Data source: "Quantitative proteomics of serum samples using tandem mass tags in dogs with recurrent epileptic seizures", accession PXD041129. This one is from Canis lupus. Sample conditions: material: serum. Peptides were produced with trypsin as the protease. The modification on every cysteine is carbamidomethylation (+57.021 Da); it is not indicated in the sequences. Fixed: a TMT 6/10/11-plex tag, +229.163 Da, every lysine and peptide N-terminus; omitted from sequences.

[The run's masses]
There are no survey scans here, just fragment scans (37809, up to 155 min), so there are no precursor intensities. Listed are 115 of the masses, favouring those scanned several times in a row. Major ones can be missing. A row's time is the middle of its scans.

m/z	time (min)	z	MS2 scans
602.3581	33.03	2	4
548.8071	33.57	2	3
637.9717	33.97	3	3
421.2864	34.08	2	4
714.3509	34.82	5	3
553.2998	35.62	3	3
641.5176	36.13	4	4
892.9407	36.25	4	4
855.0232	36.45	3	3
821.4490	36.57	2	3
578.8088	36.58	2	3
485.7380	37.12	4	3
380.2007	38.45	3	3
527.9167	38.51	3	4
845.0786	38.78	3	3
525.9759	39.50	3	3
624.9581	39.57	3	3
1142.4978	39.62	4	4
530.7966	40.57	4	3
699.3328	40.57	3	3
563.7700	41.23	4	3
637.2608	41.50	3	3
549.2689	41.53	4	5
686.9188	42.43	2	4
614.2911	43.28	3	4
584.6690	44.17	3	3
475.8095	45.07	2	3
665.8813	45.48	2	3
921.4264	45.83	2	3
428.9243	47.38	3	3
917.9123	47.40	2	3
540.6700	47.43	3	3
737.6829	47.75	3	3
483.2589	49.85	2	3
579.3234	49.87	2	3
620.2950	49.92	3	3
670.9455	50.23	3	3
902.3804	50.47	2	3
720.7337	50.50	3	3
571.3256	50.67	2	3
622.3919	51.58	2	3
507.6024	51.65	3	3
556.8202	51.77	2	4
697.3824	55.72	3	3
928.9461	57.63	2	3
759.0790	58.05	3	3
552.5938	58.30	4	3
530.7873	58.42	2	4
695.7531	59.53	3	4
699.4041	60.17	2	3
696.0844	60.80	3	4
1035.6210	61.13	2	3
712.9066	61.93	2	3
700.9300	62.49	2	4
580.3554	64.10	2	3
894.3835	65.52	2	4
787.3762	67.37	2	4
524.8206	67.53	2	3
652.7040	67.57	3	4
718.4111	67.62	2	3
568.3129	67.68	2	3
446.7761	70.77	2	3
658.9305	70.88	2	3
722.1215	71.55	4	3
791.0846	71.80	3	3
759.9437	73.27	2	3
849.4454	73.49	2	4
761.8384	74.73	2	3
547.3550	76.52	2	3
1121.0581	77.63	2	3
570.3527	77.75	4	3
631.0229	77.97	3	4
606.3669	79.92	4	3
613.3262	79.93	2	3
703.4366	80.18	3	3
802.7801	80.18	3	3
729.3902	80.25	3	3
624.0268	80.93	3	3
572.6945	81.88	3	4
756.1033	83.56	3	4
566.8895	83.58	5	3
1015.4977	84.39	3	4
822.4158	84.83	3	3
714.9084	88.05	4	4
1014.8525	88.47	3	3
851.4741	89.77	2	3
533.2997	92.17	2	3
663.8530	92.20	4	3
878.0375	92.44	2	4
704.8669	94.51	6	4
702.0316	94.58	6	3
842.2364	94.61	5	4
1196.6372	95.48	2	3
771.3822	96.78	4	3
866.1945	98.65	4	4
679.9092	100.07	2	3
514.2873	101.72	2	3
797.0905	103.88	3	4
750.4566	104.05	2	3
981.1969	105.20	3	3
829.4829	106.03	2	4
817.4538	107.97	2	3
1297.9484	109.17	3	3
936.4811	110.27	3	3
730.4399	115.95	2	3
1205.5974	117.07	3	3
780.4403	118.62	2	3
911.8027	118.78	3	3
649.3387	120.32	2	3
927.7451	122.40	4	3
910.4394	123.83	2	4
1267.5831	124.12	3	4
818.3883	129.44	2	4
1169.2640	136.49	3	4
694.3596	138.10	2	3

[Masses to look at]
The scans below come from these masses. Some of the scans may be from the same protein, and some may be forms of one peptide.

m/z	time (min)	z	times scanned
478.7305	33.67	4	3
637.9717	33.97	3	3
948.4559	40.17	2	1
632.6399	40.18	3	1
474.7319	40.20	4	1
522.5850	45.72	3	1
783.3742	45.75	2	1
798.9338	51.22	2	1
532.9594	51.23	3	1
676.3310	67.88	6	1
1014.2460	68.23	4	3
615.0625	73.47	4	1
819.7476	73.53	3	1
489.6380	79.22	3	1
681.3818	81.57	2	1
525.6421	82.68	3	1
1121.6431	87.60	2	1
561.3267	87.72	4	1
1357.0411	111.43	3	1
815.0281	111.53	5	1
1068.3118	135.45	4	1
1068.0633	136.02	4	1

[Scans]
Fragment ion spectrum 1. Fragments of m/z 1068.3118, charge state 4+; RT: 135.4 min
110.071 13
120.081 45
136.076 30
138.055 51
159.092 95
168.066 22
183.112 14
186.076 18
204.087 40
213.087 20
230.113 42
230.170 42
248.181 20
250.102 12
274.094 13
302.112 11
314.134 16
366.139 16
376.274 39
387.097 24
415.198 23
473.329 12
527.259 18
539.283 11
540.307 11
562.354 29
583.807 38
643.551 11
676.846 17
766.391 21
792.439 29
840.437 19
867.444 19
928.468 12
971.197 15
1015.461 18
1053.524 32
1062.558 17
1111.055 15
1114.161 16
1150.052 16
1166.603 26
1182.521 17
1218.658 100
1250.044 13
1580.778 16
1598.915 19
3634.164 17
Peptide matches:
1. YFPETWIWDLVVVDSSGVAEVEVTVPDTITEWK selected as M+2 (confidence 90%)
Protein: Alpha-2-macroglobulin (A2M, A0A8C0PDB0)
Identified fragments:
110.071 13 unknown
120.081 45 immonium F
136.076 30 immonium Y
138.055 51 unknown
159.092 95 immonium W
168.066 22 unknown
183.112 14 unknown
186.076 18 unknown
204.087 40 unknown
213.087 20 int PD
230.113 42 unknown
230.170 42 tag ion
248.181 20 unknown
250.102 12 unknown
274.094 13 unknown
302.112 11 int WD
314.134 16 int PDT
366.139 16 unknown
376.274 39 y1
387.097 24 unknown
415.198 23 int IWD
473.329 12 unknown
527.259 18 unknown
539.283 11 unknown
540.307 11 b2
562.354 29 y2
583.807 38 unknown
643.551 11 unknown
676.846 17 unknown
766.391 21 b4
792.439 29 y4
840.437 19 unknown
867.444 19 b5
928.468 12 unknown
971.197 15 unknown
1015.461 18 unknown
1053.524 32 b6
1062.558 17 unknown
1111.055 15 unknown
1114.161 16 unknown
1150.052 16 unknown
1166.603 26 b7
1182.521 17 unknown
1218.658 100 y8
1250.044 13 unknown
1580.778 16 b10
1598.915 19 unknown
3634.164 17 unknown

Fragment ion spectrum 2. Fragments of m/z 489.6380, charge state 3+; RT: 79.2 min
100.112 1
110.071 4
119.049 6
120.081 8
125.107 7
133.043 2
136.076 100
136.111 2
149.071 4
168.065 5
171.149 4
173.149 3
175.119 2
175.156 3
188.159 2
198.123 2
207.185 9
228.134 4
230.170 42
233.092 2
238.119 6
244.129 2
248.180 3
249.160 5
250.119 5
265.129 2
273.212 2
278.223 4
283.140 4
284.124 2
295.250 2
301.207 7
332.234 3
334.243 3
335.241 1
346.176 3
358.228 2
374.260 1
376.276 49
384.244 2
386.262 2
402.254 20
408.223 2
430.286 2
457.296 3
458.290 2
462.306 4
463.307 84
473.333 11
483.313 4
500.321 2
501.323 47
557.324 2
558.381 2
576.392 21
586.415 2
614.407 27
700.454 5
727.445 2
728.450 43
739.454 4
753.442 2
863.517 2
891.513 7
Peptide matches:
1. ATVLNYLSK (confidence 99%)
Protein: Alpha-2-macroglobulin (A2M, A0A8C0PDB0)
Identified fragments:
100.112 1 unknown
110.071 4 unknown
119.049 6 unknown
120.081 8 unknown
125.107 7 unknown
133.043 2 unknown
136.076 100 immonium Y
136.111 2 unknown
149.071 4 unknown
168.065 5 unknown
171.149 4 unknown
173.149 3 unknown
175.119 2 unknown
175.156 3 unknown
188.159 2 unknown
198.123 2 unknown
207.185 9 unknown
228.134 4 int LN
230.170 42 tag ion
233.092 2 unknown
238.119 6 unknown
244.129 2 unknown
248.180 3 unknown
249.160 5 unknown
250.119 5 unknown
265.129 2 unknown
273.212 2 a1
278.223 4 unknown
283.140 4 unknown
284.124 2 unknown
295.250 2 unknown
301.207 7 b1
332.234 3 unknown
334.243 3 unknown
335.241 1 unknown
346.176 3 unknown
358.228 2 unknown
374.260 1 a2
376.276 49 y1
384.244 2 b2-H2O
386.262 2 unknown
402.254 20 b2
408.223 2 unknown
430.286 2 unknown
457.296 3 unknown
458.290 2 unknown
462.306 4 unknown
463.307 84 y2
473.333 11 a3
483.313 4 b3-H2O
500.321 2 unknown
501.323 47 b3
557.324 2 unknown
558.381 2 y3-H2O
576.392 21 y3
586.415 2 a4
614.407 27 b4
700.454 5 a5
727.445 2 unknown
728.450 43 b5
739.454 4 y4
753.442 2 unknown
863.517 2 a6
891.513 7 b6

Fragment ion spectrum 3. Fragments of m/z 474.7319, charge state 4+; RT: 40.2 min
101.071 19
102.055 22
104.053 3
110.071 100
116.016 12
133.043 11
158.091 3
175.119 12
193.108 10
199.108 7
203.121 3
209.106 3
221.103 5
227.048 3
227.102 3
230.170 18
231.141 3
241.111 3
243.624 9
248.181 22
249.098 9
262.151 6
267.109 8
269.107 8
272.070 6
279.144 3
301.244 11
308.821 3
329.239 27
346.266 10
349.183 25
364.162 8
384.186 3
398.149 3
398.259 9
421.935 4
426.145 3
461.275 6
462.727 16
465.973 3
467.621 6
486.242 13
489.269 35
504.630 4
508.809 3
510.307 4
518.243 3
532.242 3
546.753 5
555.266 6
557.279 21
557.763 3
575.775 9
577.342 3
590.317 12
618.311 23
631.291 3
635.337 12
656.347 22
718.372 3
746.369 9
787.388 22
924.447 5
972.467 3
Peptide matches:
1. VCEQPEHMVAHSSR (confidence 99%)
Protein: Alpha-2-macroglobulin (A2M, A0A8C0PDB0)
Identified fragments:
101.071 19 immonium Q
102.055 22 immonium E
104.053 3 immonium M
110.071 100 immonium H
116.016 12 unknown
133.043 11 immonium C(cam)
158.091 3 y1-NH3
175.119 12 y1
193.108 10 unknown
199.108 7 int PE-CO
203.121 3 unknown
209.106 3 unknown
221.103 5 unknown
227.048 3 unknown
227.102 3 int PE
230.170 18 tag ion
231.141 3 unknown
241.111 3 int HM-CO
243.624 9 y4++
248.181 22 unknown
249.098 9 int EH-H2O
262.151 6 y2
267.109 8 int EH
269.107 8 int HM
272.070 6 unknown
279.144 3 y5++
301.244 11 a1
308.821 3 y8+++
329.239 27 b1
346.266 10 unknown
349.183 25 y3
364.162 8 int PEH
384.186 3 y10+++
398.149 3 int EHM
398.259 9 unknown
421.935 4 unknown
426.145 3 unknown
461.275 6 a2
462.727 16 y8++
465.973 3 unknown
467.621 6 unknown
486.242 13 y4
489.269 35 b2
504.630 4 unknown
508.809 3 unknown
510.307 4 unknown
518.243 3 y9-H2O++
532.242 3 unknown
546.753 5 b7-NH3++
555.266 6 b7++
557.279 21 y5
557.763 3 unknown
575.775 9 y10++
577.342 3 unknown
590.317 12 a3
618.311 23 b3
631.291 3 y11-NH3++
635.337 12 unknown
656.347 22 y6
718.372 3 a4
746.369 9 b4
787.388 22 y7
924.447 5 y8
972.467 3 b6

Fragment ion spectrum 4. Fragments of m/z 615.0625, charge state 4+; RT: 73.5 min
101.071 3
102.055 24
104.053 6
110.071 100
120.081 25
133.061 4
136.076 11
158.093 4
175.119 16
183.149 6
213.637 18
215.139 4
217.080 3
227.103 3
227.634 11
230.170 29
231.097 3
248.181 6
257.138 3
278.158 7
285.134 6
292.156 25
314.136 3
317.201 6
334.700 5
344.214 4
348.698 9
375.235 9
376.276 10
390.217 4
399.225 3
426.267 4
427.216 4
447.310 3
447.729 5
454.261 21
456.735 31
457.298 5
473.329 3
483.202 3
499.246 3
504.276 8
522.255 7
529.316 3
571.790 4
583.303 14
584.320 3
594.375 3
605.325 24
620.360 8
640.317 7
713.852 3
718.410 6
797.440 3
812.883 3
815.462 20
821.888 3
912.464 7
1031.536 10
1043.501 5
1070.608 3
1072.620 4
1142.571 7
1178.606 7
Peptide matches:
1. SHELTDMVHFSEPLTETVR (confidence 99%)
Protein: Alpha-2-macroglobulin (A2M, A0A8C0PDB0)
Identified fragments:
101.071 3 unknown
102.055 24 immonium E
104.053 6 immonium M
110.071 100 immonium H
120.081 25 immonium F
133.061 4 unknown
136.076 11 unknown
158.093 4 y1-NH3
175.119 16 y1
183.149 6 unknown
213.637 18 unknown
215.139 4 int LT
217.080 3 int TD
227.103 3 int EP
227.634 11 b2++
230.170 29 tag ion
231.097 3 int TE
248.181 6 unknown
257.138 3 int HF-CO
278.158 7 unknown
285.134 6 int HF
292.156 25 b3++
314.136 3 int SEP
317.201 6 b1
334.700 5 unknown
344.214 4 unknown
348.698 9 b4++
375.235 9 y3
376.276 10 unknown
390.217 4 b5-H2O++
399.225 3 b5++
426.267 4 a2
427.216 4 b9+++
447.310 3 unknown
447.729 5 b6-H2O++
454.261 21 b2
456.735 31 b6++
457.298 5 unknown
473.329 3 unknown
483.202 3 int DMVH
499.246 3 unknown
504.276 8 y4
522.255 7 b7++
529.316 3 unknown
571.790 4 b8++
583.303 14 b3
584.320 3 unknown
594.375 3 unknown
605.325 24 y5
620.360 8 unknown
640.317 7 b9++
713.852 3 b10++
718.410 6 y6
797.440 3 b5
812.883 3 b12-H2O++
815.462 20 y7
821.888 3 b12++
912.464 7 b6
1031.536 10 y9
1043.501 5 b7
1070.608 3 unknown
1072.620 4 unknown
1142.571 7 b8
1178.606 7 y10

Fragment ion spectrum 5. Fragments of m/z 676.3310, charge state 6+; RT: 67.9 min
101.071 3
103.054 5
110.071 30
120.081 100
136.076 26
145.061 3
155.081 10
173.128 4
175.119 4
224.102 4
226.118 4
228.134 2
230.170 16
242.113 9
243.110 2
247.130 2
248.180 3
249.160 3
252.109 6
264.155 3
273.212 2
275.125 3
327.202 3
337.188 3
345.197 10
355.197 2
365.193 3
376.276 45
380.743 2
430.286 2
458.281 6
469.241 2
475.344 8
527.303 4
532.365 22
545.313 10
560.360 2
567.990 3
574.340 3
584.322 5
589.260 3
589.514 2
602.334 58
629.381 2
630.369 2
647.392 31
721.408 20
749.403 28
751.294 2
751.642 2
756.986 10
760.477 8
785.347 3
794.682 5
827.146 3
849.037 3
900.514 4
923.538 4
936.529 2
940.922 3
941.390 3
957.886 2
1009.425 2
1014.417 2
Peptide matches:
1. DLSGFPGSLNQQEEDDRDCVHHHNIYIN(deam)GVK (confidence 90%)
Protein: Alpha-2-macroglobulin (A2M, A0A8C0PDB0)
Identified fragments:
101.071 3 immonium Q
103.054 5 unknown
110.071 30 immonium H
120.081 100 immonium F
136.076 26 immonium Y
145.061 3 int SG
155.081 10 int PG
173.128 4 unknown
175.119 4 unknown
224.102 4 int PGS-H2O
226.118 4 unknown
228.134 2 int LN
230.170 16 tag ion
242.113 9 int PGS
243.110 2 int NQ
247.130 2 int HH-CO
248.180 3 unknown
249.160 3 unknown
252.109 6 int HN
264.155 3 unknown
273.212 2 unknown
275.125 3 int HH
327.202 3 unknown
337.188 3 unknown
345.197 10 b1
355.197 2 int PGSL
365.193 3 int HNI
376.276 45 y1
380.743 2 y5++
430.286 2 a2
458.281 6 b2
469.241 2 int PGSLN
475.344 8 y2
527.303 4 b3-H2O
532.365 22 y3
545.313 10 b3
560.360 2 unknown
567.990 3 unknown
574.340 3 a4
584.322 5 b4-H2O
589.260 3 unknown
589.514 2 unknown
602.334 58 b4
629.381 2 y4-H2O
630.369 2 y4-NH3
647.392 31 y4
721.408 20 a5
749.403 28 b5
751.294 2 unknown
751.642 2 unknown
756.986 10 unknown
760.477 8 y5
785.347 3 unknown
794.682 5 unknown
827.146 3 unknown
849.037 3 unknown
900.514 4 unknown
923.538 4 y6
936.529 2 unknown
940.922 3 unknown
941.390 3 unknown
957.886 2 unknown
1009.425 2 unknown
1014.417 2 unknown

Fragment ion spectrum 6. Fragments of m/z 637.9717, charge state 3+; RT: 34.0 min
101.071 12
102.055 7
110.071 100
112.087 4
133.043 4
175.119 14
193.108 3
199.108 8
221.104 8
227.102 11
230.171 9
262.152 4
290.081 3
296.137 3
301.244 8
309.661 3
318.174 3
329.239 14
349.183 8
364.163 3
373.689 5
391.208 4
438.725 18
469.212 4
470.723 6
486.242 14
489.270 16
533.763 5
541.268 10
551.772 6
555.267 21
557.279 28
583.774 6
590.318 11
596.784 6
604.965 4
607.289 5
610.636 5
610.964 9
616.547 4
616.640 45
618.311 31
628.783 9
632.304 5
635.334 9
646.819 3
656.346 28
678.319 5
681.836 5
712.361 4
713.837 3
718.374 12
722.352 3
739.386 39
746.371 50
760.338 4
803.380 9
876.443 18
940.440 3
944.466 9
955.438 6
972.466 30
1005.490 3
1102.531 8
Against scan 3, the neutral mass is about 15.99 Da heavier. Recurring here: that scan's b6, b7++, y1, y2, y3, y4, y5 and y6. Shifted by that mass, divided by the ion's charge: that scan's y7 to 803.38, y8 to 940.44, y8++ to 470.72, y10++ to 583.77.
Peptide matches:
1. VCEQPEHM(ox)VAHSSR (confidence 99%)
Protein: Alpha-2-macroglobulin (A2M, A0A8C0PDB0)
Identified fragments:
101.071 12 immonium Q
102.055 7 immonium E
110.071 100 immonium H
112.087 4 immonium R-NH3
133.043 4 immonium C(cam)
175.119 14 y1
193.108 3 unknown
199.108 8 int PE-CO
221.104 8 unknown
227.102 11 int PE
230.171 9 tag ion
262.152 4 y2
290.081 3 int CE
296.137 3 int AHS
301.244 8 a1
309.661 3 unknown
318.174 3 unknown
329.239 14 b1
349.183 8 y3
364.163 3 int PEH
373.689 5 unknown
391.208 4 unknown
438.725 18 y8-CH4SO++
469.212 4 y4-NH3
470.723 6 y8++
486.242 14 y4
489.270 16 b2
533.763 5 unknown
541.268 10 unknown
551.772 6 y10-CH4SO++
555.267 21 b7++
557.279 28 y5
583.774 6 y10++
590.318 11 a3
596.784 6 unknown
604.965 4 unknown
607.289 5 unknown
610.636 5 unknown
610.964 9 unknown
616.547 4 unknown
616.640 45 precursor-CH4SO+++
618.311 31 b3
628.783 9 b8++
632.304 5 unknown
635.334 9 unknown
646.819 3 unknown
656.346 28 y6
678.319 5 b9++
681.836 5 unknown
712.361 4 unknown
713.837 3 b10++
718.374 12 a4
722.352 3 unknown
739.386 39 y7-CH4SO
746.371 50 b4
760.338 4 unknown
803.380 9 y7
876.443 18 y8-CH4SO
940.440 3 y8
944.466 9 a6
955.438 6 b6-NH3
972.466 30 b6
1005.490 3 y9-CH4SO
1102.531 8 unknown

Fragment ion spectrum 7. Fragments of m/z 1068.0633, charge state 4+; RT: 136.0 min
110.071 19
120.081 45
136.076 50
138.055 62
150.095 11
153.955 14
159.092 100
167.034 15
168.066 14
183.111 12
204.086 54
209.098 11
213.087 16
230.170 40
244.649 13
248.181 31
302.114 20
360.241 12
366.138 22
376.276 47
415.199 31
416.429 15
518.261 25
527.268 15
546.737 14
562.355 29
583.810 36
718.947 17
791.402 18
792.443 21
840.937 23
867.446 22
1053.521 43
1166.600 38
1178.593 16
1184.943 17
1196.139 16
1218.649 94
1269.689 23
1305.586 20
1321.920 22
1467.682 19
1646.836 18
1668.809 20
Peptide matches:
1. YFPETWIWDLVVVDSSGVAEVEVTVPDTITEWK selected as M+1 (confidence 60%)
Protein: Alpha-2-macroglobulin (A2M, A0A8C0PDB0), if the peptide is right
Identified fragments:
110.071 19 unknown
120.081 45 immonium F
136.076 50 immonium Y
138.055 62 unknown
150.095 11 unknown
153.955 14 unknown
159.092 100 immonium W
167.034 15 unknown
168.066 14 unknown
183.111 12 unknown
204.086 54 unknown
209.098 11 unknown
213.087 16 int PD
230.170 40 tag ion
244.649 13 unknown
248.181 31 unknown
302.114 20 int WD
360.241 12 unknown
366.138 22 unknown
376.276 47 y1
415.199 31 int IWD
416.429 15 unknown
518.261 25 unknown
527.268 15 unknown
546.737 14 unknown
562.355 29 y2
583.810 36 unknown
718.947 17 unknown
791.402 18 unknown
792.443 21 y4
840.937 23 unknown
867.446 22 b5
1053.521 43 b6
1166.600 38 b7
1178.593 16 unknown
1184.943 17 unknown
1196.139 16 unknown
1218.649 94 y8
1269.689 23 unknown
1305.586 20 unknown
1321.920 22 unknown
1467.682 19 unknown
1646.836 18 unknown
1668.809 20 unknown

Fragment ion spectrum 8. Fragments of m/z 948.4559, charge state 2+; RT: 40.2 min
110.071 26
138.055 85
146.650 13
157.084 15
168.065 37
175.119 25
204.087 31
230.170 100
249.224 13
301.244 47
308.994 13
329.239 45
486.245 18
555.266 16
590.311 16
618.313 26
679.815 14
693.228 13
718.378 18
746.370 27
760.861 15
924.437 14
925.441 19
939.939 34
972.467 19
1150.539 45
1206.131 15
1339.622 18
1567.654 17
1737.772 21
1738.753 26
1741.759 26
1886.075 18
The same neutral mass as scan 3, in a different charge state and at about the same time. Recurring here: scan 3's b1, b3, b4, b6, b7++, y1, y4 and y8.
Peptide matches:
1. VCEQPEHMVAHSSR (confidence 99%)
Protein: Alpha-2-macroglobulin (A2M, A0A8C0PDB0)
Identified fragments:
110.071 26 immonium H
138.055 85 unknown
146.650 13 unknown
157.084 15 unknown
168.065 37 unknown
175.119 25 y1
204.087 31 unknown
230.170 100 tag ion
249.224 13 unknown
301.244 47 a1
308.994 13 unknown
329.239 45 b1
486.245 18 y4
555.266 16 b7++
590.311 16 a3
618.313 26 b3
679.815 14 unknown
693.228 13 unknown
718.378 18 a4
746.370 27 b4
760.861 15 unknown
924.437 14 y8
925.441 19 unknown
939.939 34 precursor-NH3++
972.467 19 b6
1150.539 45 y10
1206.131 15 unknown
1339.622 18 b9
1567.654 17 unknown
1737.772 21 unknown
1738.753 26 unknown
1741.759 26 unknown
1886.075 18 unknown

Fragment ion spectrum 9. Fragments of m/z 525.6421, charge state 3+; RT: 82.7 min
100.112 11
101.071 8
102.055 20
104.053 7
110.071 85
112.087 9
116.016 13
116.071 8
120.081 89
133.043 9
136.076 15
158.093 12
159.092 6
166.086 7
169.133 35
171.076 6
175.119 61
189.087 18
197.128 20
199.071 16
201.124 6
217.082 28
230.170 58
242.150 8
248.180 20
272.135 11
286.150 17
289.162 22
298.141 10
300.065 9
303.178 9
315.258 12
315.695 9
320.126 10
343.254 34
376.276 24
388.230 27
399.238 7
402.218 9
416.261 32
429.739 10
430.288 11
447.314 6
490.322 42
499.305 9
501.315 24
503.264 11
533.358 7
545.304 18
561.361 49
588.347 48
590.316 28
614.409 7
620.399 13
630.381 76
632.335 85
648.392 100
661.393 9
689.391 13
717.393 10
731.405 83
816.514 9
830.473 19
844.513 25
Peptide matches:
1. LFASPVVSELQR (confidence 99%)
Protein: Alpha-2-macroglobulin (A2M, A0A8C0PDB0)
Identified fragments:
100.112 11 unknown
101.071 8 immonium Q
102.055 20 immonium E
104.053 7 unknown
110.071 85 unknown
112.087 9 immonium R-NH3
116.016 13 unknown
116.071 8 unknown
120.081 89 immonium F
133.043 9 unknown
136.076 15 unknown
158.093 12 y1-NH3
159.092 6 unknown
166.086 7 unknown
169.133 35 int PV-CO
171.076 6 unknown
175.119 61 y1
189.087 18 int SE-CO
197.128 20 int PV
199.071 16 int SE-H2O
201.124 6 unknown
217.082 28 int SE
230.170 58 tag ion
242.150 8 int LQ
248.180 20 unknown
272.135 11 unknown
286.150 17 y2-NH3
289.162 22 unknown
298.141 10 unknown
300.065 9 unknown
303.178 9 y2
315.258 12 a1
315.695 9 unknown
320.126 10 unknown
343.254 34 b1
376.276 24 unknown
388.230 27 unknown
399.238 7 y3-NH3
402.218 9 unknown
416.261 32 y3
429.739 10 unknown
430.288 11 unknown
447.314 6 unknown
490.322 42 b2
499.305 9 unknown
501.315 24 unknown
503.264 11 unknown
533.358 7 unknown
545.304 18 y4
561.361 49 b3
588.347 48 unknown
590.316 28 unknown
614.409 7 unknown
620.399 13 a4
630.381 76 b4-H2O
632.335 85 y5
648.392 100 b4
661.393 9 unknown
689.391 13 unknown
717.393 10 unknown
731.405 83 y6
816.514 9 a6
830.473 19 y7
844.513 25 b6

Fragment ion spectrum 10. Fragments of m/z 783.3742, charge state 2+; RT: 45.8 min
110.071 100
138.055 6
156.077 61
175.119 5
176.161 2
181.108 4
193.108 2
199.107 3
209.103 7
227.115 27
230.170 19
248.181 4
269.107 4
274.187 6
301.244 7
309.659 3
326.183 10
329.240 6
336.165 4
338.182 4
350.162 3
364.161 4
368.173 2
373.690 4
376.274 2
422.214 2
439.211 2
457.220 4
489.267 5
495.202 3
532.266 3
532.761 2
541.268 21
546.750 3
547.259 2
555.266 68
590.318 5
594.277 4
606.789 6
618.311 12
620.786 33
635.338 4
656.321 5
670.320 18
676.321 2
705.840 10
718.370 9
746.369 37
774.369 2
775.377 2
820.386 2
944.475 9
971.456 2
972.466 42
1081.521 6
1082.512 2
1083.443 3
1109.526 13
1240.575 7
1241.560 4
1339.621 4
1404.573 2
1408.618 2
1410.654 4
Against scan 8, this peptide measures about 330.16 Da lighter. Recurring here: scan 8's b1, b3, b4, b6, b7++ and b9. Moved by the same mass: scan 8's y4 to 156.08 (y1 here), y8 to 594.28 (y5 here), y10 to 820.39 (y7 here).
Peptide matches:
1. VCEQPEHMVAH (confidence 99%)
Protein: Alpha-2-macroglobulin (A2M, A0A8C0PDB0)
Identified fragments:
110.071 100 immonium H
138.055 6 unknown
156.077 61 y1
175.119 5 unknown
176.161 2 unknown
181.108 4 unknown
193.108 2 unknown
199.107 3 unknown
209.103 7 y2-H2O
227.115 27 y2
230.170 19 tag ion
248.181 4 unknown
269.107 4 int HM
274.187 6 unknown
301.244 7 a1
309.659 3 unknown
326.183 10 y3
329.240 6 b1
336.165 4 unknown
338.182 4 unknown
350.162 3 unknown
364.161 4 int PEH
368.173 2 int HMV
373.690 4 unknown
376.274 2 unknown
422.214 2 unknown
439.211 2 y4-H2O
457.220 4 y4
489.267 5 b2
495.202 3 int PEHM
532.266 3 unknown
532.761 2 unknown
541.268 21 unknown
546.750 3 b7-NH3++
547.259 2 unknown
555.266 68 b7++
590.318 5 a3
594.277 4 y5
606.789 6 unknown
618.311 12 b3
620.786 33 b8++
635.338 4 unknown
656.321 5 unknown
670.320 18 b9++
676.321 2 unknown
705.840 10 b10++
718.370 9 unknown
746.369 37 b4
774.369 2 precursor-H2O++
775.377 2 unknown
820.386 2 y7
944.475 9 a6
971.456 2 unknown
972.466 42 b6
1081.521 6 unknown
1082.512 2 unknown
1083.443 3 unknown
1109.526 13 b7
1240.575 7 b8
1241.560 4 unknown
1339.621 4 b9
1404.573 2 unknown
1408.618 2 unknown
1410.654 4 b10

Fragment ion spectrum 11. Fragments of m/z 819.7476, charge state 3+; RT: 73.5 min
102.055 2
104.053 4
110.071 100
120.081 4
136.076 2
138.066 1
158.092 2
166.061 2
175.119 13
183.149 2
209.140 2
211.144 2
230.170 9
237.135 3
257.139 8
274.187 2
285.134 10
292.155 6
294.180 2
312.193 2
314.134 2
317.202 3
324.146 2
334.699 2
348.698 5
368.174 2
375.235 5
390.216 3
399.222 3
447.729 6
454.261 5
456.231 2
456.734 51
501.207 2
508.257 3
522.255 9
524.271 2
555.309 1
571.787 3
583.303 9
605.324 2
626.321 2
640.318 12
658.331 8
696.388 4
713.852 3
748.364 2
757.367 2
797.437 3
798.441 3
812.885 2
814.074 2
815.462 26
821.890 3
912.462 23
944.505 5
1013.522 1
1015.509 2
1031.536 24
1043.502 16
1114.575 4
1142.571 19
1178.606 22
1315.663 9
Same neutral mass as scan 4, in a different charge state and at about the same time. Recurring here: scan 4's b10++, b12++, y1, y3, y5, y7, y9 and y10.
Peptide matches:
1. SHELTDMVHFSEPLTETVR (confidence 99%)
Protein: Alpha-2-macroglobulin (A2M, A0A8C0PDB0)
Identified fragments:
102.055 2 immonium E
104.053 4 immonium M
110.071 100 immonium H
120.081 4 immonium F
136.076 2 unknown
138.066 1 unknown
158.092 2 y1-NH3
166.061 2 unknown
175.119 13 y1
183.149 2 int PL-CO
209.140 2 int VH-CO
211.144 2 int PL
230.170 9 tag ion
237.135 3 int VH
257.139 8 int HF-CO
274.187 2 y2
285.134 10 int HF
292.155 6 b3++
294.180 2 int PLT-H2O
312.193 2 int PLT
314.134 2 int SEP
317.202 3 b1
324.146 2 unknown
334.699 2 unknown
348.698 5 b4++
368.174 2 int MVH
375.235 5 y3
390.216 3 b5-H2O++
399.222 3 b5++
447.729 6 b6-H2O++
454.261 5 b2
456.231 2 unknown
456.734 51 b6++
501.207 2 int HFSE
508.257 3 unknown
522.255 9 b7++
524.271 2 unknown
555.309 1 a3
571.787 3 b8++
583.303 9 b3
605.324 2 y5
626.321 2 unknown
640.318 12 b9++
658.331 8 y11++
696.388 4 b4
713.852 3 b10++
748.364 2 b11-H2O++
757.367 2 b11++
797.437 3 b5
798.441 3 y7-NH3
812.885 2 b12-H2O++
814.074 2 precursor-NH3+++
815.462 26 y7
821.890 3 b12++
912.462 23 b6
944.505 5 y8
1013.522 1 y9-H2O
1015.509 2 a7
1031.536 24 y9
1043.502 16 b7
1114.575 4 a8
1142.571 19 b8
1178.606 22 y10
1315.663 9 y11

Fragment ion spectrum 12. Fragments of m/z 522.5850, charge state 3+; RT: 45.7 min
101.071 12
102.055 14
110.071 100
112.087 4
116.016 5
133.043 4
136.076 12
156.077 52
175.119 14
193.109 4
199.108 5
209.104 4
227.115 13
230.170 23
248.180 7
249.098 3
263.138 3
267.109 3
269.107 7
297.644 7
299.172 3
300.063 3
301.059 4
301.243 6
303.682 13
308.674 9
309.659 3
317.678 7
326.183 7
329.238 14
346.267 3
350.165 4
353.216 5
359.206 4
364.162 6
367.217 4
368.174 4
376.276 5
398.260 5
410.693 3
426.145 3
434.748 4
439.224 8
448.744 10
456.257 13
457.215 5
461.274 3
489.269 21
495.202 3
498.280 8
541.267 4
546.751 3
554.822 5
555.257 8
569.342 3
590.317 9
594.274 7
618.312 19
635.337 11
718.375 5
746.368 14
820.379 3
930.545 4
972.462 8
Same neutral mass as scan 10, in a different charge state and at about the same time. Shared peaks include scan 10's b6, b7++, y1, y2, y3, y4, y5 and y7.
Peptide matches:
1. VCEQPEHMVAH (confidence 99%)
Protein: Alpha-2-macroglobulin (A2M, A0A8C0PDB0)
Identified fragments:
101.071 12 immonium Q
102.055 14 immonium E
110.071 100 immonium H
112.087 4 unknown
116.016 5 unknown
133.043 4 immonium C(cam)
136.076 12 unknown
156.077 52 y1
175.119 14 unknown
193.109 4 unknown
199.108 5 unknown
209.104 4 y2-H2O
227.115 13 y2
230.170 23 tag ion
248.180 7 unknown
249.098 3 int EH-H2O
263.138 3 unknown
267.109 3 int EH
269.107 7 int HM
297.644 7 y5++
299.172 3 unknown
300.063 3 unknown
301.059 4 unknown
301.243 6 a1
303.682 13 unknown
308.674 9 unknown
309.659 3 unknown
317.678 7 unknown
326.183 7 y3
329.238 14 b1
346.267 3 unknown
350.165 4 unknown
353.216 5 unknown
359.206 4 unknown
364.162 6 int PEH
367.217 4 unknown
368.174 4 int HMV
376.276 5 unknown
398.260 5 unknown
410.693 3 y7++
426.145 3 unknown
434.748 4 unknown
439.224 8 unknown
448.744 10 unknown
456.257 13 unknown
457.215 5 y4
461.274 3 a2
489.269 21 b2
495.202 3 int PEHM
498.280 8 unknown
541.267 4 unknown
546.751 3 b7-NH3++
554.822 5 unknown
555.257 8 b7++
569.342 3 unknown
590.317 9 a3
594.274 7 y5
618.312 19 b3
635.337 11 unknown
718.375 5 a4
746.368 14 b4
820.379 3 y7
930.545 4 unknown
972.462 8 b6

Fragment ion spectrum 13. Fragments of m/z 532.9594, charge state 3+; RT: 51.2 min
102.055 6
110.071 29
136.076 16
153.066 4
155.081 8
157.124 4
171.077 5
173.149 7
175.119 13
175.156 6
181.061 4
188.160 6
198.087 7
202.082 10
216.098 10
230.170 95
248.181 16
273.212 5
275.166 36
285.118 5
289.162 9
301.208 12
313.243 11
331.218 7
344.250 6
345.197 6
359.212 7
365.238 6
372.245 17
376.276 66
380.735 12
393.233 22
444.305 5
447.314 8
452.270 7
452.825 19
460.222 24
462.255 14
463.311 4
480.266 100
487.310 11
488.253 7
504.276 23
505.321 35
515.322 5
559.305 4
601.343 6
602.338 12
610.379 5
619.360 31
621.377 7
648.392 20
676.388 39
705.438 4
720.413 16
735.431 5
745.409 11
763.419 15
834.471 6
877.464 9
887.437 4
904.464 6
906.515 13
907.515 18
Peptide matches:
1. YSPVSNTNEK (confidence 99%)
Protein: Alpha-2-macroglobulin (A2M, A0A8C0PDB0)
Identified fragments:
102.055 6 immonium E
110.071 29 unknown
136.076 16 immonium Y
153.066 4 unknown
155.081 8 unknown
157.124 4 unknown
171.077 5 unknown
173.149 7 unknown
175.119 13 unknown
175.156 6 unknown
181.061 4 unknown
188.160 6 unknown
198.087 7 int NT-H2O
202.082 10 int SN
216.098 10 int NT
230.170 95 tag ion
248.181 16 unknown
273.212 5 unknown
275.166 36 unknown
285.118 5 unknown
289.162 9 unknown
301.208 12 unknown
313.243 11 unknown
331.218 7 unknown
344.250 6 unknown
345.197 6 unknown
359.212 7 unknown
365.238 6 a1
372.245 17 unknown
376.276 66 y1
380.735 12 unknown
393.233 22 b1
444.305 5 unknown
447.314 8 unknown
452.270 7 a2
452.825 19 unknown
460.222 24 unknown
462.255 14 b2-H2O
463.311 4 unknown
480.266 100 b2
487.310 11 y2-H2O
488.253 7 unknown
504.276 23 unknown
505.321 35 y2
515.322 5 unknown
559.305 4 y8++
601.343 6 unknown
602.338 12 y3-NH3
610.379 5 unknown
619.360 31 y3
621.377 7 unknown
648.392 20 a4
676.388 39 b4
705.438 4 unknown
720.413 16 y4
735.431 5 unknown
745.409 11 b5-H2O
763.419 15 b5
834.471 6 unknown
877.464 9 b6
887.437 4 unknown
904.464 6 y6-NH3
906.515 13 unknown
907.515 18 unknown

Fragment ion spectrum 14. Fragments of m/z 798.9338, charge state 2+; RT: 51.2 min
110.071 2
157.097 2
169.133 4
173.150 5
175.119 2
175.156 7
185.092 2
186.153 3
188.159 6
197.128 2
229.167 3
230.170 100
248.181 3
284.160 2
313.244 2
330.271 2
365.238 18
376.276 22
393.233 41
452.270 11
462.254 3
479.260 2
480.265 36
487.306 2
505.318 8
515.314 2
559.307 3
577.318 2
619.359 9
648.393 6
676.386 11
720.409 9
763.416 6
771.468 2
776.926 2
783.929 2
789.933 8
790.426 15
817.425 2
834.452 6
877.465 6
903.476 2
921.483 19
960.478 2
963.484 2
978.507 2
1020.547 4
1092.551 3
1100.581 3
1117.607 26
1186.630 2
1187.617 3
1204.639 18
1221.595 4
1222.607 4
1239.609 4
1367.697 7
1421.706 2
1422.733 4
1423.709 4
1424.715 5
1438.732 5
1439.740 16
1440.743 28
The same neutral mass as scan 13, in a different charge state and at about the same time. Recurring here: scan 13's b4, b5, b6, y1, y2, y3, y4 and y8++.
Peptide matches:
1. YSPVSNTNEK (confidence 99%)
Protein: Alpha-2-macroglobulin (A2M, A0A8C0PDB0)
Identified fragments:
110.071 2 unknown
157.097 2 int SP-CO
169.133 4 int PV-CO
173.150 5 unknown
175.119 2 unknown
175.156 7 unknown
185.092 2 int SP
186.153 3 unknown
188.159 6 unknown
197.128 2 int PV
229.167 3 unknown
230.170 100 tag ion
248.181 3 unknown
284.160 2 int SPV
313.244 2 unknown
330.271 2 unknown
365.238 18 a1
376.276 22 y1
393.233 41 b1
452.270 11 a2
462.254 3 b2-H2O
479.260 2 unknown
480.265 36 b2
487.306 2 y2-H2O
505.318 8 y2
515.314 2 unknown
559.307 3 y8++
577.318 2 b3
619.359 9 y3
648.393 6 a4
676.386 11 b4
720.409 9 y4
763.416 6 b5
771.468 2 unknown
776.926 2 unknown
783.929 2 unknown
789.933 8 precursor-H2O++
790.426 15 precursor-NH3++
817.425 2 y5-NH3
834.452 6 y5
877.465 6 b6
903.476 2 y6-H2O
921.483 19 y6
960.478 2 unknown
963.484 2 unknown
978.507 2 b7
1020.547 4 y7
1092.551 3 b8
1100.581 3 y8-NH3
1117.607 26 y8
1186.630 2 y9-H2O
1187.617 3 y9-NH3
1204.639 18 y9
1221.595 4 b9
1222.607 4 b9 iso1
1239.609 4 unknown
1367.697 7 unknown
1421.706 2 unknown
1422.733 4 unknown
1423.709 4 unknown
1424.715 5 unknown
1438.732 5 unknown
1439.740 16 unknown
1440.743 28 unknown

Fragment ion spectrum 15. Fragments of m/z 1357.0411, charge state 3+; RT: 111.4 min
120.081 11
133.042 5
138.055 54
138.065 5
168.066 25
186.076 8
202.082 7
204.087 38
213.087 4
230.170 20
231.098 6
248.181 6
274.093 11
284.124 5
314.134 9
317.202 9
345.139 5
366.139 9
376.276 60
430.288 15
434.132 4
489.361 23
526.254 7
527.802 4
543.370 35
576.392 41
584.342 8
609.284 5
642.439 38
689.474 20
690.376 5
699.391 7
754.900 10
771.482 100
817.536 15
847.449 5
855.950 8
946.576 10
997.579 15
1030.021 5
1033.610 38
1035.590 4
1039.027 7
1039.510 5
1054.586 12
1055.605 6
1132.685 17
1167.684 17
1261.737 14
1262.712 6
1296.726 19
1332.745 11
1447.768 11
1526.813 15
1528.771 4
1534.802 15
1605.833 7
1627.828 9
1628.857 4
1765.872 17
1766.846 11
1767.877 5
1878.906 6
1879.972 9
Peptide matches:
1. SLLVEPEGLETETTFNSLLCASDAEVSEQLSLK selected as M+1 (confidence 98%)
Protein: Alpha-2-macroglobulin (A2M, A0A8C0PDB0)
Identified fragments:
120.081 11 immonium F
133.042 5 immonium C(cam)
138.055 54 unknown
138.065 5 unknown
168.066 25 unknown
186.076 8 unknown
202.082 7 int NS
204.087 38 unknown
213.087 4 int ET-H2O
230.170 20 tag ion
231.098 6 int ET
248.181 6 unknown
274.093 11 unknown
284.124 5 int PEG
314.134 9 unknown
317.202 9 b1
345.139 5 int SEQ
366.139 9 unknown
376.276 60 y1
430.288 15 b2
434.132 4 int CASD
489.361 23 y2
526.254 7 int PEGLE
527.802 4 unknown
543.370 35 b3
576.392 41 y3
584.342 8 unknown
609.284 5 unknown
642.439 38 b4
689.474 20 y4
690.376 5 unknown
699.391 7 unknown
754.900 10 unknown
771.482 100 b5
817.536 15 y5
847.449 5 unknown
855.950 8 unknown
946.576 10 y6
997.579 15 b7
1030.021 5 unknown
1033.610 38 y7
1035.590 4 unknown
1039.027 7 unknown
1039.510 5 unknown
1054.586 12 b8
1055.605 6 unknown
1132.685 17 y8
1167.684 17 b9
1261.737 14 y9
1262.712 6 unknown
1296.726 19 b10
1332.745 11 y10
1447.768 11 y11
1526.813 15 b12
1528.771 4 unknown
1534.802 15 y12
1605.833 7 y13
1627.828 9 unknown
1628.857 4 unknown
1765.872 17 y14
1766.846 11 unknown
1767.877 5 unknown
1878.906 6 unknown
1879.972 9 unknown

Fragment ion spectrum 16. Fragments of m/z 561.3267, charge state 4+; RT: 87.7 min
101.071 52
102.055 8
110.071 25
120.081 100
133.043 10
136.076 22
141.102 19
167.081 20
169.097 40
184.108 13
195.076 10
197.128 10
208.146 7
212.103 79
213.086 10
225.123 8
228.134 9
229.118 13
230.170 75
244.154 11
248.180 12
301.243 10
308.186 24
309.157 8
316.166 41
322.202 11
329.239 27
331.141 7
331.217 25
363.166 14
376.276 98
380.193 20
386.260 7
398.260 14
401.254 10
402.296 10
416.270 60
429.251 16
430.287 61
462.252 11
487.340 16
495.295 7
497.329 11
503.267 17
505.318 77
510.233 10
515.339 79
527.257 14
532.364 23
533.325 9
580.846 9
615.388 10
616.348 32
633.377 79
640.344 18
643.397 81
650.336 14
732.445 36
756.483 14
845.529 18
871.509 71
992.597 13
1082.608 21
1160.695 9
Peptide matches:
1. VSVQLDPNPAFLVQEK (confidence 99%)
Protein: Alpha-2-macroglobulin (A2M, A0A8C0PDB0)
Identified fragments:
101.071 52 immonium Q
102.055 8 immonium E
110.071 25 unknown
120.081 100 immonium F
133.043 10 unknown
136.076 22 unknown
141.102 19 int PA-CO
167.081 20 unknown
169.097 40 int PA
184.108 13 int PN-CO
195.076 10 unknown
197.128 10 unknown
208.146 7 unknown
212.103 79 int PN
213.086 10 int DP
225.123 8 unknown
228.134 9 int VQ
229.118 13 int LD
230.170 75 tag ion
244.154 11 y2-H2O++
248.180 12 unknown
301.243 10 a1
308.186 24 y3-H2O++
309.157 8 int PNP
316.166 41 int PAF
322.202 11 unknown
329.239 27 b1
331.141 7 unknown
331.217 25 unknown
363.166 14 unknown
376.276 98 y1
380.193 20 int PNPA
386.260 7 unknown
398.260 14 b2-H2O
401.254 10 unknown
402.296 10 unknown
416.270 60 b2
429.251 16 int PAFL
430.287 61 unknown
462.252 11 unknown
487.340 16 a3
495.295 7 unknown
497.329 11 b3-H2O
503.267 17 unknown
505.318 77 y2
510.233 10 unknown
515.339 79 b3
527.257 14 unknown
532.364 23 unknown
533.325 9 unknown
580.846 9 y8++
615.388 10 unknown
616.348 32 y3-NH3
633.377 79 y3
640.344 18 int PNPAFL
643.397 81 b4
650.336 14 unknown
732.445 36 y4
756.483 14 b5
845.529 18 y5
871.509 71 b6
992.597 13 y6
1082.608 21 b8
1160.695 9 y8

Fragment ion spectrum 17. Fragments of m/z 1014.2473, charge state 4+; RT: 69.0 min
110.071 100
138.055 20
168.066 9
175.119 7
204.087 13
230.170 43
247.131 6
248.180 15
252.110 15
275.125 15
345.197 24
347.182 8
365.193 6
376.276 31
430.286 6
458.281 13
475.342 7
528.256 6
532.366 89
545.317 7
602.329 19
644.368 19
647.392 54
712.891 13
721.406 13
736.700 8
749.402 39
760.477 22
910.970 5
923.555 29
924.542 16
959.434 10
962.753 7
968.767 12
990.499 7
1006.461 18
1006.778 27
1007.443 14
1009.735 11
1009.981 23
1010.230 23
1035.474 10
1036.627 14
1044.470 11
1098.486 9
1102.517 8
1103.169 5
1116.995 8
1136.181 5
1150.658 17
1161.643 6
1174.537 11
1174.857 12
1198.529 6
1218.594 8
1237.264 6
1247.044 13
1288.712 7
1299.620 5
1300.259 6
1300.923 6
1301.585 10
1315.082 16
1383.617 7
Peptide matches:
1. DLSGFPGSLNQQEEDDRDCVHHHNIYIN(deam)GVK selected as M+1 (confidence 90%)
Protein: Alpha-2-macroglobulin (A2M, A0A8C0PDB0)
Identified fragments:
110.071 100 immonium H
138.055 20 unknown
168.066 9 unknown
175.119 7 unknown
204.087 13 unknown
230.170 43 tag ion
247.131 6 int HH-CO
248.180 15 unknown
252.110 15 int HN
275.125 15 int HH
345.197 24 b1
347.182 8 unknown
365.193 6 int HNI
376.276 31 y1
430.286 6 a2
458.281 13 b2
475.342 7 y2
528.256 6 int HNIY
532.366 89 y3
545.317 7 b3
602.329 19 b4
644.368 19 y9++
647.392 54 y4
712.891 13 y10++
721.406 13 a5
736.700 8 unknown
749.402 39 b5
760.477 22 y5
910.970 5 y13++
923.555 29 y6
924.542 16 unknown
959.434 10 unknown
962.753 7 unknown
968.767 12 unknown
990.499 7 b8
1006.461 18 b24+++
1006.778 27 unknown
1007.443 14 unknown
1009.735 11 precursor-NH3++++
1009.981 23 precursor-NH3++++ iso1
1010.230 23 precursor-NH3++++ iso2
1035.474 10 unknown
1036.627 14 y7
1044.470 11 unknown
1098.486 9 b26+++
1102.517 8 unknown
1103.169 5 unknown
1116.995 8 b18++
1136.181 5 b27+++
1150.658 17 y8
1161.643 6 unknown
1174.537 11 b28+++
1174.857 12 unknown
1198.529 6 unknown
1218.594 8 unknown
1237.264 6 unknown
1247.044 13 unknown
1288.712 7 unknown
1299.620 5 unknown
1300.259 6 unknown
1300.923 6 unknown
1301.585 10 unknown
1315.082 16 b21++
1383.617 7 b22++

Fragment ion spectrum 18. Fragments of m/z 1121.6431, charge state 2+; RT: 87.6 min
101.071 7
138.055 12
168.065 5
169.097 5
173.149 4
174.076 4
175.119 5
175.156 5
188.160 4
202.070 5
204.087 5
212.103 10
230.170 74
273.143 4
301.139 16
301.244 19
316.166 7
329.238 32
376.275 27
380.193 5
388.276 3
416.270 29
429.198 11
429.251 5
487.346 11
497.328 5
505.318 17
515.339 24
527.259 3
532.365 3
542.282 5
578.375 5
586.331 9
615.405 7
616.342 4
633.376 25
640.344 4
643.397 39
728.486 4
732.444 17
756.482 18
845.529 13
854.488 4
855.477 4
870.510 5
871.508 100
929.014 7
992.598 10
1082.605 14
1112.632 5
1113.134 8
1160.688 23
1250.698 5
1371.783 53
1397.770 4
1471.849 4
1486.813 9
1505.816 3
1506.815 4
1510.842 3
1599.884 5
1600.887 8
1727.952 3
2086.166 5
The same neutral mass as scan 16, at another charge and at about the same time. The peaks in common include scan 16's b8, y1, y2, y3, y4, y5, y6 and y8.
Peptide matches:
1. VSVQLDPNPAFLVQEK (confidence 99%)
Protein: Alpha-2-macroglobulin (A2M, A0A8C0PDB0)
Identified fragments:
101.071 7 immonium Q
138.055 12 unknown
168.065 5 unknown
169.097 5 int PA
173.149 4 unknown
174.076 4 unknown
175.119 5 unknown
175.156 5 unknown
188.160 4 unknown
202.070 5 unknown
204.087 5 unknown
212.103 10 int PN
230.170 74 tag ion
273.143 4 unknown
301.139 16 unknown
301.244 19 a1
316.166 7 int PAF
329.238 32 b1
376.275 27 y1
380.193 5 int PNPA
388.276 3 a2
416.270 29 b2
429.198 11 unknown
429.251 5 int PAFL
487.346 11 a3
497.328 5 b3-H2O
505.318 17 y2
515.339 24 b3
527.259 3 int PNPAF
532.365 3 unknown
542.282 5 unknown
578.375 5 unknown
586.331 9 unknown
615.405 7 a4
616.342 4 unknown
633.376 25 y3
640.344 4 int PNPAFL
643.397 39 b4
728.486 4 a5
732.444 17 y4
756.482 18 b5
845.529 13 y5
854.488 4 b6-NH3
855.477 4 y13-H2O++
870.510 5 unknown
871.508 100 b6
929.014 7 unknown
992.598 10 y6
1082.605 14 b8
1112.632 5 precursor-H2O++
1113.134 8 precursor-NH3++
1160.688 23 y8
1250.698 5 b10
1371.783 53 y10
1397.770 4 b11
1471.849 4 unknown
1486.813 9 y11
1505.816 3 unknown
1506.815 4 unknown
1510.842 3 b12
1599.884 5 y12
1600.887 8 y12 iso1
1727.952 3 y13
2086.166 5 unknown

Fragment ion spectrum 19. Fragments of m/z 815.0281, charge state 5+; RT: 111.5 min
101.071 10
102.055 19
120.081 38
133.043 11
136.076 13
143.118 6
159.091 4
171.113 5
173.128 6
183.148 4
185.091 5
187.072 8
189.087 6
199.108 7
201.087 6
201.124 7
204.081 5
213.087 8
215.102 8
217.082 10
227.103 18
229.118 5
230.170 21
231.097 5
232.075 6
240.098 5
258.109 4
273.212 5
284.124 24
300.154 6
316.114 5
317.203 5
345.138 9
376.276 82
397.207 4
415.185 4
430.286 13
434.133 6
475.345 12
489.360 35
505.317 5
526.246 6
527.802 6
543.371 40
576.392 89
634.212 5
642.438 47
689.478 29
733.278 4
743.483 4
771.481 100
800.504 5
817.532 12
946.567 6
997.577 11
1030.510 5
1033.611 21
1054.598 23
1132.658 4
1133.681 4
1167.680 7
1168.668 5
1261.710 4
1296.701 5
Peptide matches:
1. SLLVEPEGLETETTFNSLLCASDAEVSEQLSLK selected as M+3 (confidence 95%)
Protein: Alpha-2-macroglobulin (A2M, A0A8C0PDB0)
Identified fragments:
101.071 10 immonium Q
102.055 19 immonium E
120.081 38 immonium F
133.043 11 immonium C(cam)
136.076 13 unknown
143.118 6 int GL-CO
159.091 4 unknown
171.113 5 int GL
173.128 6 int SL-CO
183.148 4 unknown
185.091 5 unknown
187.072 8 int EG
189.087 6 int SE-CO
199.108 7 int EP-CO
201.087 6 int AE
201.124 7 int SL
204.081 5 int CA-CO
213.087 8 int ET-H2O
215.102 8 unknown
217.082 10 int SE
227.103 18 int EP
229.118 5 int VE
230.170 21 tag ion
231.097 5 int ET
232.075 6 int CA
240.098 5 int EQ-H2O
258.109 4 int EQ
273.212 5 unknown
284.124 24 int PEG
300.154 6 int EGL
316.114 5 int DAE
317.203 5 b1
345.138 9 int SEQ
376.276 82 y1
397.207 4 int PEGL
415.185 4 int DAEV
430.286 13 b2
434.133 6 int CASD
475.345 12 unknown
489.360 35 y2
505.317 5 unknown
526.246 6 unknown
527.802 6 unknown
543.371 40 b3
576.392 89 y3
634.212 5 unknown
642.438 47 b4
689.478 29 y4
733.278 4 unknown
743.483 4 a5
771.481 100 b5
800.504 5 y5-NH3
817.532 12 y5
946.567 6 unknown
997.577 11 b7
1030.510 5 unknown
1033.611 21 y7
1054.598 23 b8
1132.658 4 unknown
1133.681 4 unknown
1167.680 7 b9
1168.668 5 unknown
1261.710 4 y9
1296.701 5 unknown

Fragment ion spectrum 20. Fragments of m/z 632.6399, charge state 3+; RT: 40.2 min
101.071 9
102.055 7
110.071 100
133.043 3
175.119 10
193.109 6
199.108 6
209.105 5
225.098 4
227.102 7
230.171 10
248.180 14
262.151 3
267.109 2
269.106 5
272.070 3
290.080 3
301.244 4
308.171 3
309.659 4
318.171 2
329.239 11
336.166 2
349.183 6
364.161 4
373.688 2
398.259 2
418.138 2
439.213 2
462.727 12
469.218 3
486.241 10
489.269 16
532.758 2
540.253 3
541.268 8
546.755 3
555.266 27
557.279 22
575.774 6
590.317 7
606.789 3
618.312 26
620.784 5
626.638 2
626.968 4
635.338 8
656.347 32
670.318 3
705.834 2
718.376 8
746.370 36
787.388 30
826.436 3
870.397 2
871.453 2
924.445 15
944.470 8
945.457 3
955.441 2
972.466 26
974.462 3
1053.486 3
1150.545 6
The same neutral mass as scan 3, at another charge and at about the same time. The peaks in common include that scan's y3, y4, y5, y6, y7, y8, y8++ and y10++.
Peptide matches:
1. VCEQPEHMVAHSSR (confidence 99%)
Protein: Alpha-2-macroglobulin (A2M, A0A8C0PDB0)
Identified fragments:
101.071 9 immonium Q
102.055 7 immonium E
110.071 100 immonium H
133.043 3 immonium C(cam)
175.119 10 y1
193.109 6 unknown
199.108 6 int PE-CO
209.105 5 int AH
225.098 4 int HS
227.102 7 int PE
230.171 10 tag ion
248.180 14 unknown
262.151 3 y2
267.109 2 int EH
269.106 5 int HM
272.070 3 int CE-H2O
290.080 3 int CE
301.244 4 a1
308.171 3 int VAH
309.659 4 unknown
318.171 2 unknown
329.239 11 b1
336.166 2 unknown
349.183 6 y3
364.161 4 int PEH
373.688 2 unknown
398.259 2 unknown
418.138 2 int CEQ
439.213 2 int HMVA
462.727 12 y8++
469.218 3 y4-NH3
486.241 10 y4
489.269 16 b2
532.758 2 unknown
540.253 3 y5-NH3
541.268 8 unknown
546.755 3 b7-NH3++
555.266 27 b7++
557.279 22 y5
575.774 6 y10++
590.317 7 a3
606.789 3 unknown
618.312 26 b3
620.784 5 b8++
626.638 2 precursor-H2O+++
626.968 4 precursor-NH3+++
635.338 8 unknown
656.347 32 y6
670.318 3 b9++
705.834 2 b10++
718.376 8 a4
746.370 36 b4
787.388 30 y7
826.436 3 unknown
870.397 2 unknown
871.453 2 unknown
924.445 15 y8
944.470 8 a6
945.457 3 unknown
955.441 2 b6-NH3
972.466 26 b6
974.462 3 unknown
1053.486 3 y9
1150.545 6 y10

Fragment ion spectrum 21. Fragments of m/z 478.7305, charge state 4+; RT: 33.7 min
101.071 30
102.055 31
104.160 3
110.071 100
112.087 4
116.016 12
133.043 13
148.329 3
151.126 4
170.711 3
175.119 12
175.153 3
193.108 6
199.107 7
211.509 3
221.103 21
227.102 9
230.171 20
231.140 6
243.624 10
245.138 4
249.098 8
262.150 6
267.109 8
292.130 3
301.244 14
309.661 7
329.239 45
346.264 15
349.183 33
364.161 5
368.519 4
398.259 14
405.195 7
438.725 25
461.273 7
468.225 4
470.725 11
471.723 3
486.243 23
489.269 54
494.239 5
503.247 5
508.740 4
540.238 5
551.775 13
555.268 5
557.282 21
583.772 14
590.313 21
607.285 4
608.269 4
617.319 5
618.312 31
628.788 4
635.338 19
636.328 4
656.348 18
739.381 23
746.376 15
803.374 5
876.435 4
The same neutral mass as scan 6, at another charge and at about the same time. The peaks in common include that scan's y1, y2, y3, y4, y5, y6, y8++ and y10++.
Peptide matches:
1. VCEQPEHM(ox)VAHSSR (confidence 99%)
Protein: Alpha-2-macroglobulin (A2M, A0A8C0PDB0)
Identified fragments:
101.071 30 immonium Q
102.055 31 immonium E
104.160 3 unknown
110.071 100 immonium H
112.087 4 immonium R-NH3
116.016 12 unknown
133.043 13 immonium C(cam)
148.329 3 unknown
151.126 4 unknown
170.711 3 unknown
175.119 12 y1
175.153 3 unknown
193.108 6 unknown
199.107 7 int PE-CO
211.509 3 unknown
221.103 21 unknown
227.102 9 int PE
230.171 20 tag ion
231.140 6 unknown
243.624 10 y4++
245.138 4 unknown
249.098 8 int EH-H2O
262.150 6 y2
267.109 8 int EH
292.130 3 unknown
301.244 14 a1
309.661 7 unknown
329.239 45 b1
346.264 15 unknown
349.183 33 y3
364.161 5 int PEH
368.519 4 unknown
398.259 14 unknown
405.195 7 unknown
438.725 25 y8-CH4SO++
461.273 7 a2
468.225 4 unknown
470.725 11 y8++
471.723 3 unknown
486.243 23 y4
489.269 54 b2
494.239 5 unknown
503.247 5 unknown
508.740 4 unknown
540.238 5 unknown
551.775 13 y10-CH4SO++
555.268 5 b7++
557.282 21 y5
583.772 14 y10++
590.313 21 a3
607.285 4 unknown
608.269 4 unknown
617.319 5 unknown
618.312 31 b3
628.788 4 b8++
635.338 19 unknown
636.328 4 unknown
656.348 18 y6
739.381 23 y7-CH4SO
746.376 15 b4
803.374 5 unknown
876.435 4 unknown

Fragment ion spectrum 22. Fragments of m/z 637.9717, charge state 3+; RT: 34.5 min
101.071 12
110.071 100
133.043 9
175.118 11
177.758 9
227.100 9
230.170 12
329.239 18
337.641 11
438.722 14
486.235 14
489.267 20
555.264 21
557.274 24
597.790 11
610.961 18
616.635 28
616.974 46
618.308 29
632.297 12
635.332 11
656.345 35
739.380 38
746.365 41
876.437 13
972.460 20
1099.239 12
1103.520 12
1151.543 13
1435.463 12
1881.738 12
Same precursor as scan 6. Shared peaks include scan 6's b3, b4, b6, b7++, y1, y4, y5 and y6.
Peptide matches:
1. VCEQPEHM(ox)VAHSSR (confidence 99%)
Protein: Alpha-2-macroglobulin (A2M, A0A8C0PDB0)
Identified fragments:
101.071 12 immonium Q
110.071 100 immonium H
133.043 9 immonium C(cam)
175.118 11 y1
177.758 9 unknown
227.100 9 int PE
230.170 12 tag ion
329.239 18 b1
337.641 11 unknown
438.722 14 unknown
486.235 14 y4
489.267 20 b2
555.264 21 b7++
557.274 24 y5
597.790 11 unknown
610.961 18 unknown
616.635 28 precursor-CH4SO+++
616.974 46 precursor-CH4SO+++ iso1
618.308 29 b3
632.297 12 precursor-NH3+++
635.332 11 unknown
656.345 35 y6
739.380 38 y7-CH4SO
746.365 41 b4
876.437 13 y8-CH4SO
972.460 20 b6
1099.239 12 unknown
1103.520 12 unknown
1151.543 13 unknown
1435.463 12 unknown
1881.738 12 unknown

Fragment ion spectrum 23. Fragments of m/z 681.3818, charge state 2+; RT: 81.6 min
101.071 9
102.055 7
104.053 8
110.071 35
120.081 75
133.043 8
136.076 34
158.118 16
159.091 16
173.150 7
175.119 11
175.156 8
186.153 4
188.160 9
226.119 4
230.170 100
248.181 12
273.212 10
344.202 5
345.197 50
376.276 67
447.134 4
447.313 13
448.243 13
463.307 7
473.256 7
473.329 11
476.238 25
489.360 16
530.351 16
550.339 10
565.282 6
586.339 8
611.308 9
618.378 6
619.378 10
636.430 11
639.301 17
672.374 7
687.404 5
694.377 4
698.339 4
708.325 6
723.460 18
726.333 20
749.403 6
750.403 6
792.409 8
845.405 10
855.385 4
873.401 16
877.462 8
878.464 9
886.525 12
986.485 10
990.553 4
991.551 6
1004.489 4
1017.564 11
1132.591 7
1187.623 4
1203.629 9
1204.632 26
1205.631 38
Peptide matches:
1. DMYSFLK (confidence 99%)
Protein: Alpha-2-macroglobulin (A2M, A0A8C0PDB0)
Identified fragments:
101.071 9 unknown
102.055 7 unknown
104.053 8 immonium M
110.071 35 unknown
120.081 75 immonium F
133.043 8 unknown
136.076 34 immonium Y
158.118 16 unknown
159.091 16 unknown
173.150 7 unknown
175.119 11 unknown
175.156 8 unknown
186.153 4 unknown
188.160 9 unknown
226.119 4 unknown
230.170 100 tag ion
248.181 12 unknown
273.212 10 unknown
344.202 5 unknown
345.197 50 b1
376.276 67 y1
447.134 4 unknown
447.313 13 unknown
448.243 13 a2
463.307 7 unknown
473.256 7 unknown
473.329 11 unknown
476.238 25 b2
489.360 16 y2
530.351 16 unknown
550.339 10 unknown
565.282 6 unknown
586.339 8 unknown
611.308 9 a3
618.378 6 unknown
619.378 10 unknown
636.430 11 y3
639.301 17 b3
672.374 7 precursor-H2O++
687.404 5 unknown
694.377 4 unknown
698.339 4 a4
708.325 6 b4-H2O
723.460 18 y4
726.333 20 b4
749.403 6 unknown
750.403 6 unknown
792.409 8 unknown
845.405 10 a5
855.385 4 b5-H2O
873.401 16 b5
877.462 8 unknown
878.464 9 unknown
886.525 12 y5
986.485 10 b6
990.553 4 unknown
991.551 6 unknown
1004.489 4 unknown
1017.564 11 y6
1132.591 7 unknown
1187.623 4 unknown
1203.629 9 unknown
1204.632 26 unknown
1205.631 38 unknown

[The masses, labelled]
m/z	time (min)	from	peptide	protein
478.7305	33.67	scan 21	VCEQPEHM(ox)VAHSSR	A2M
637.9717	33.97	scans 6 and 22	VCEQPEHM(ox)VAHSSR	A2M
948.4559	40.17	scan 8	VCEQPEHMVAHSSR	A2M
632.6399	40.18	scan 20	VCEQPEHMVAHSSR	A2M
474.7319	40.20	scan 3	VCEQPEHMVAHSSR	A2M
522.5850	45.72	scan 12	VCEQPEHMVAH	A2M
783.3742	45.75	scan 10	VCEQPEHMVAH	A2M
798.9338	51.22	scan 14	YSPVSNTNEK	A2M
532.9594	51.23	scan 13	YSPVSNTNEK	A2M
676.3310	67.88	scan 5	DLSGFPGSLNQQEEDDRDCVHHHNIYIN(deam)GVK	A2M
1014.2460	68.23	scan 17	DLSGFPGSLNQQEEDDRDCVHHHNIYIN(deam)GVK selected as M+1	A2M
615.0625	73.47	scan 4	SHELTDMVHFSEPLTETVR	A2M
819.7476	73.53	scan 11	SHELTDMVHFSEPLTETVR	A2M
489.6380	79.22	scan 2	ATVLNYLSK	A2M
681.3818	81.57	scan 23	DMYSFLK	A2M
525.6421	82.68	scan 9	LFASPVVSELQR	A2M
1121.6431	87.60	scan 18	VSVQLDPNPAFLVQEK	A2M
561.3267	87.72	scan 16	VSVQLDPNPAFLVQEK	A2M
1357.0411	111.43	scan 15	SLLVEPEGLETETTFNSLLCASDAEVSEQLSLK selected as M+1	A2M
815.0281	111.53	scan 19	SLLVEPEGLETETTFNSLLCASDAEVSEQLSLK selected as M+3	A2M
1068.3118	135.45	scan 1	YFPETWIWDLVVVDSSGVAEVEVTVPDTITEWK selected as M+2	A2M
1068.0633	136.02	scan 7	YFPETWIWDLVVVDSSGVAEVEVTVPDTITEWK selected as M+1 (uncertain)	A2M, if the peptide is right

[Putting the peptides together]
- Scans 1, 2, 3, 4, 5, 6, 8, 9, 10, 11, 12, 13, 14, 15, 16, 17, 18, 19, 20, 21, 22 and 23: 11 peptides of Alpha-2-macroglobulin (A2M, A0A8C0PDB0). These scans cover residues 626-673, 690-703, 705-735, 737-769, 815-823, 827-842 and 903-935 of its 1475 residues. Scan 7 may belong here too.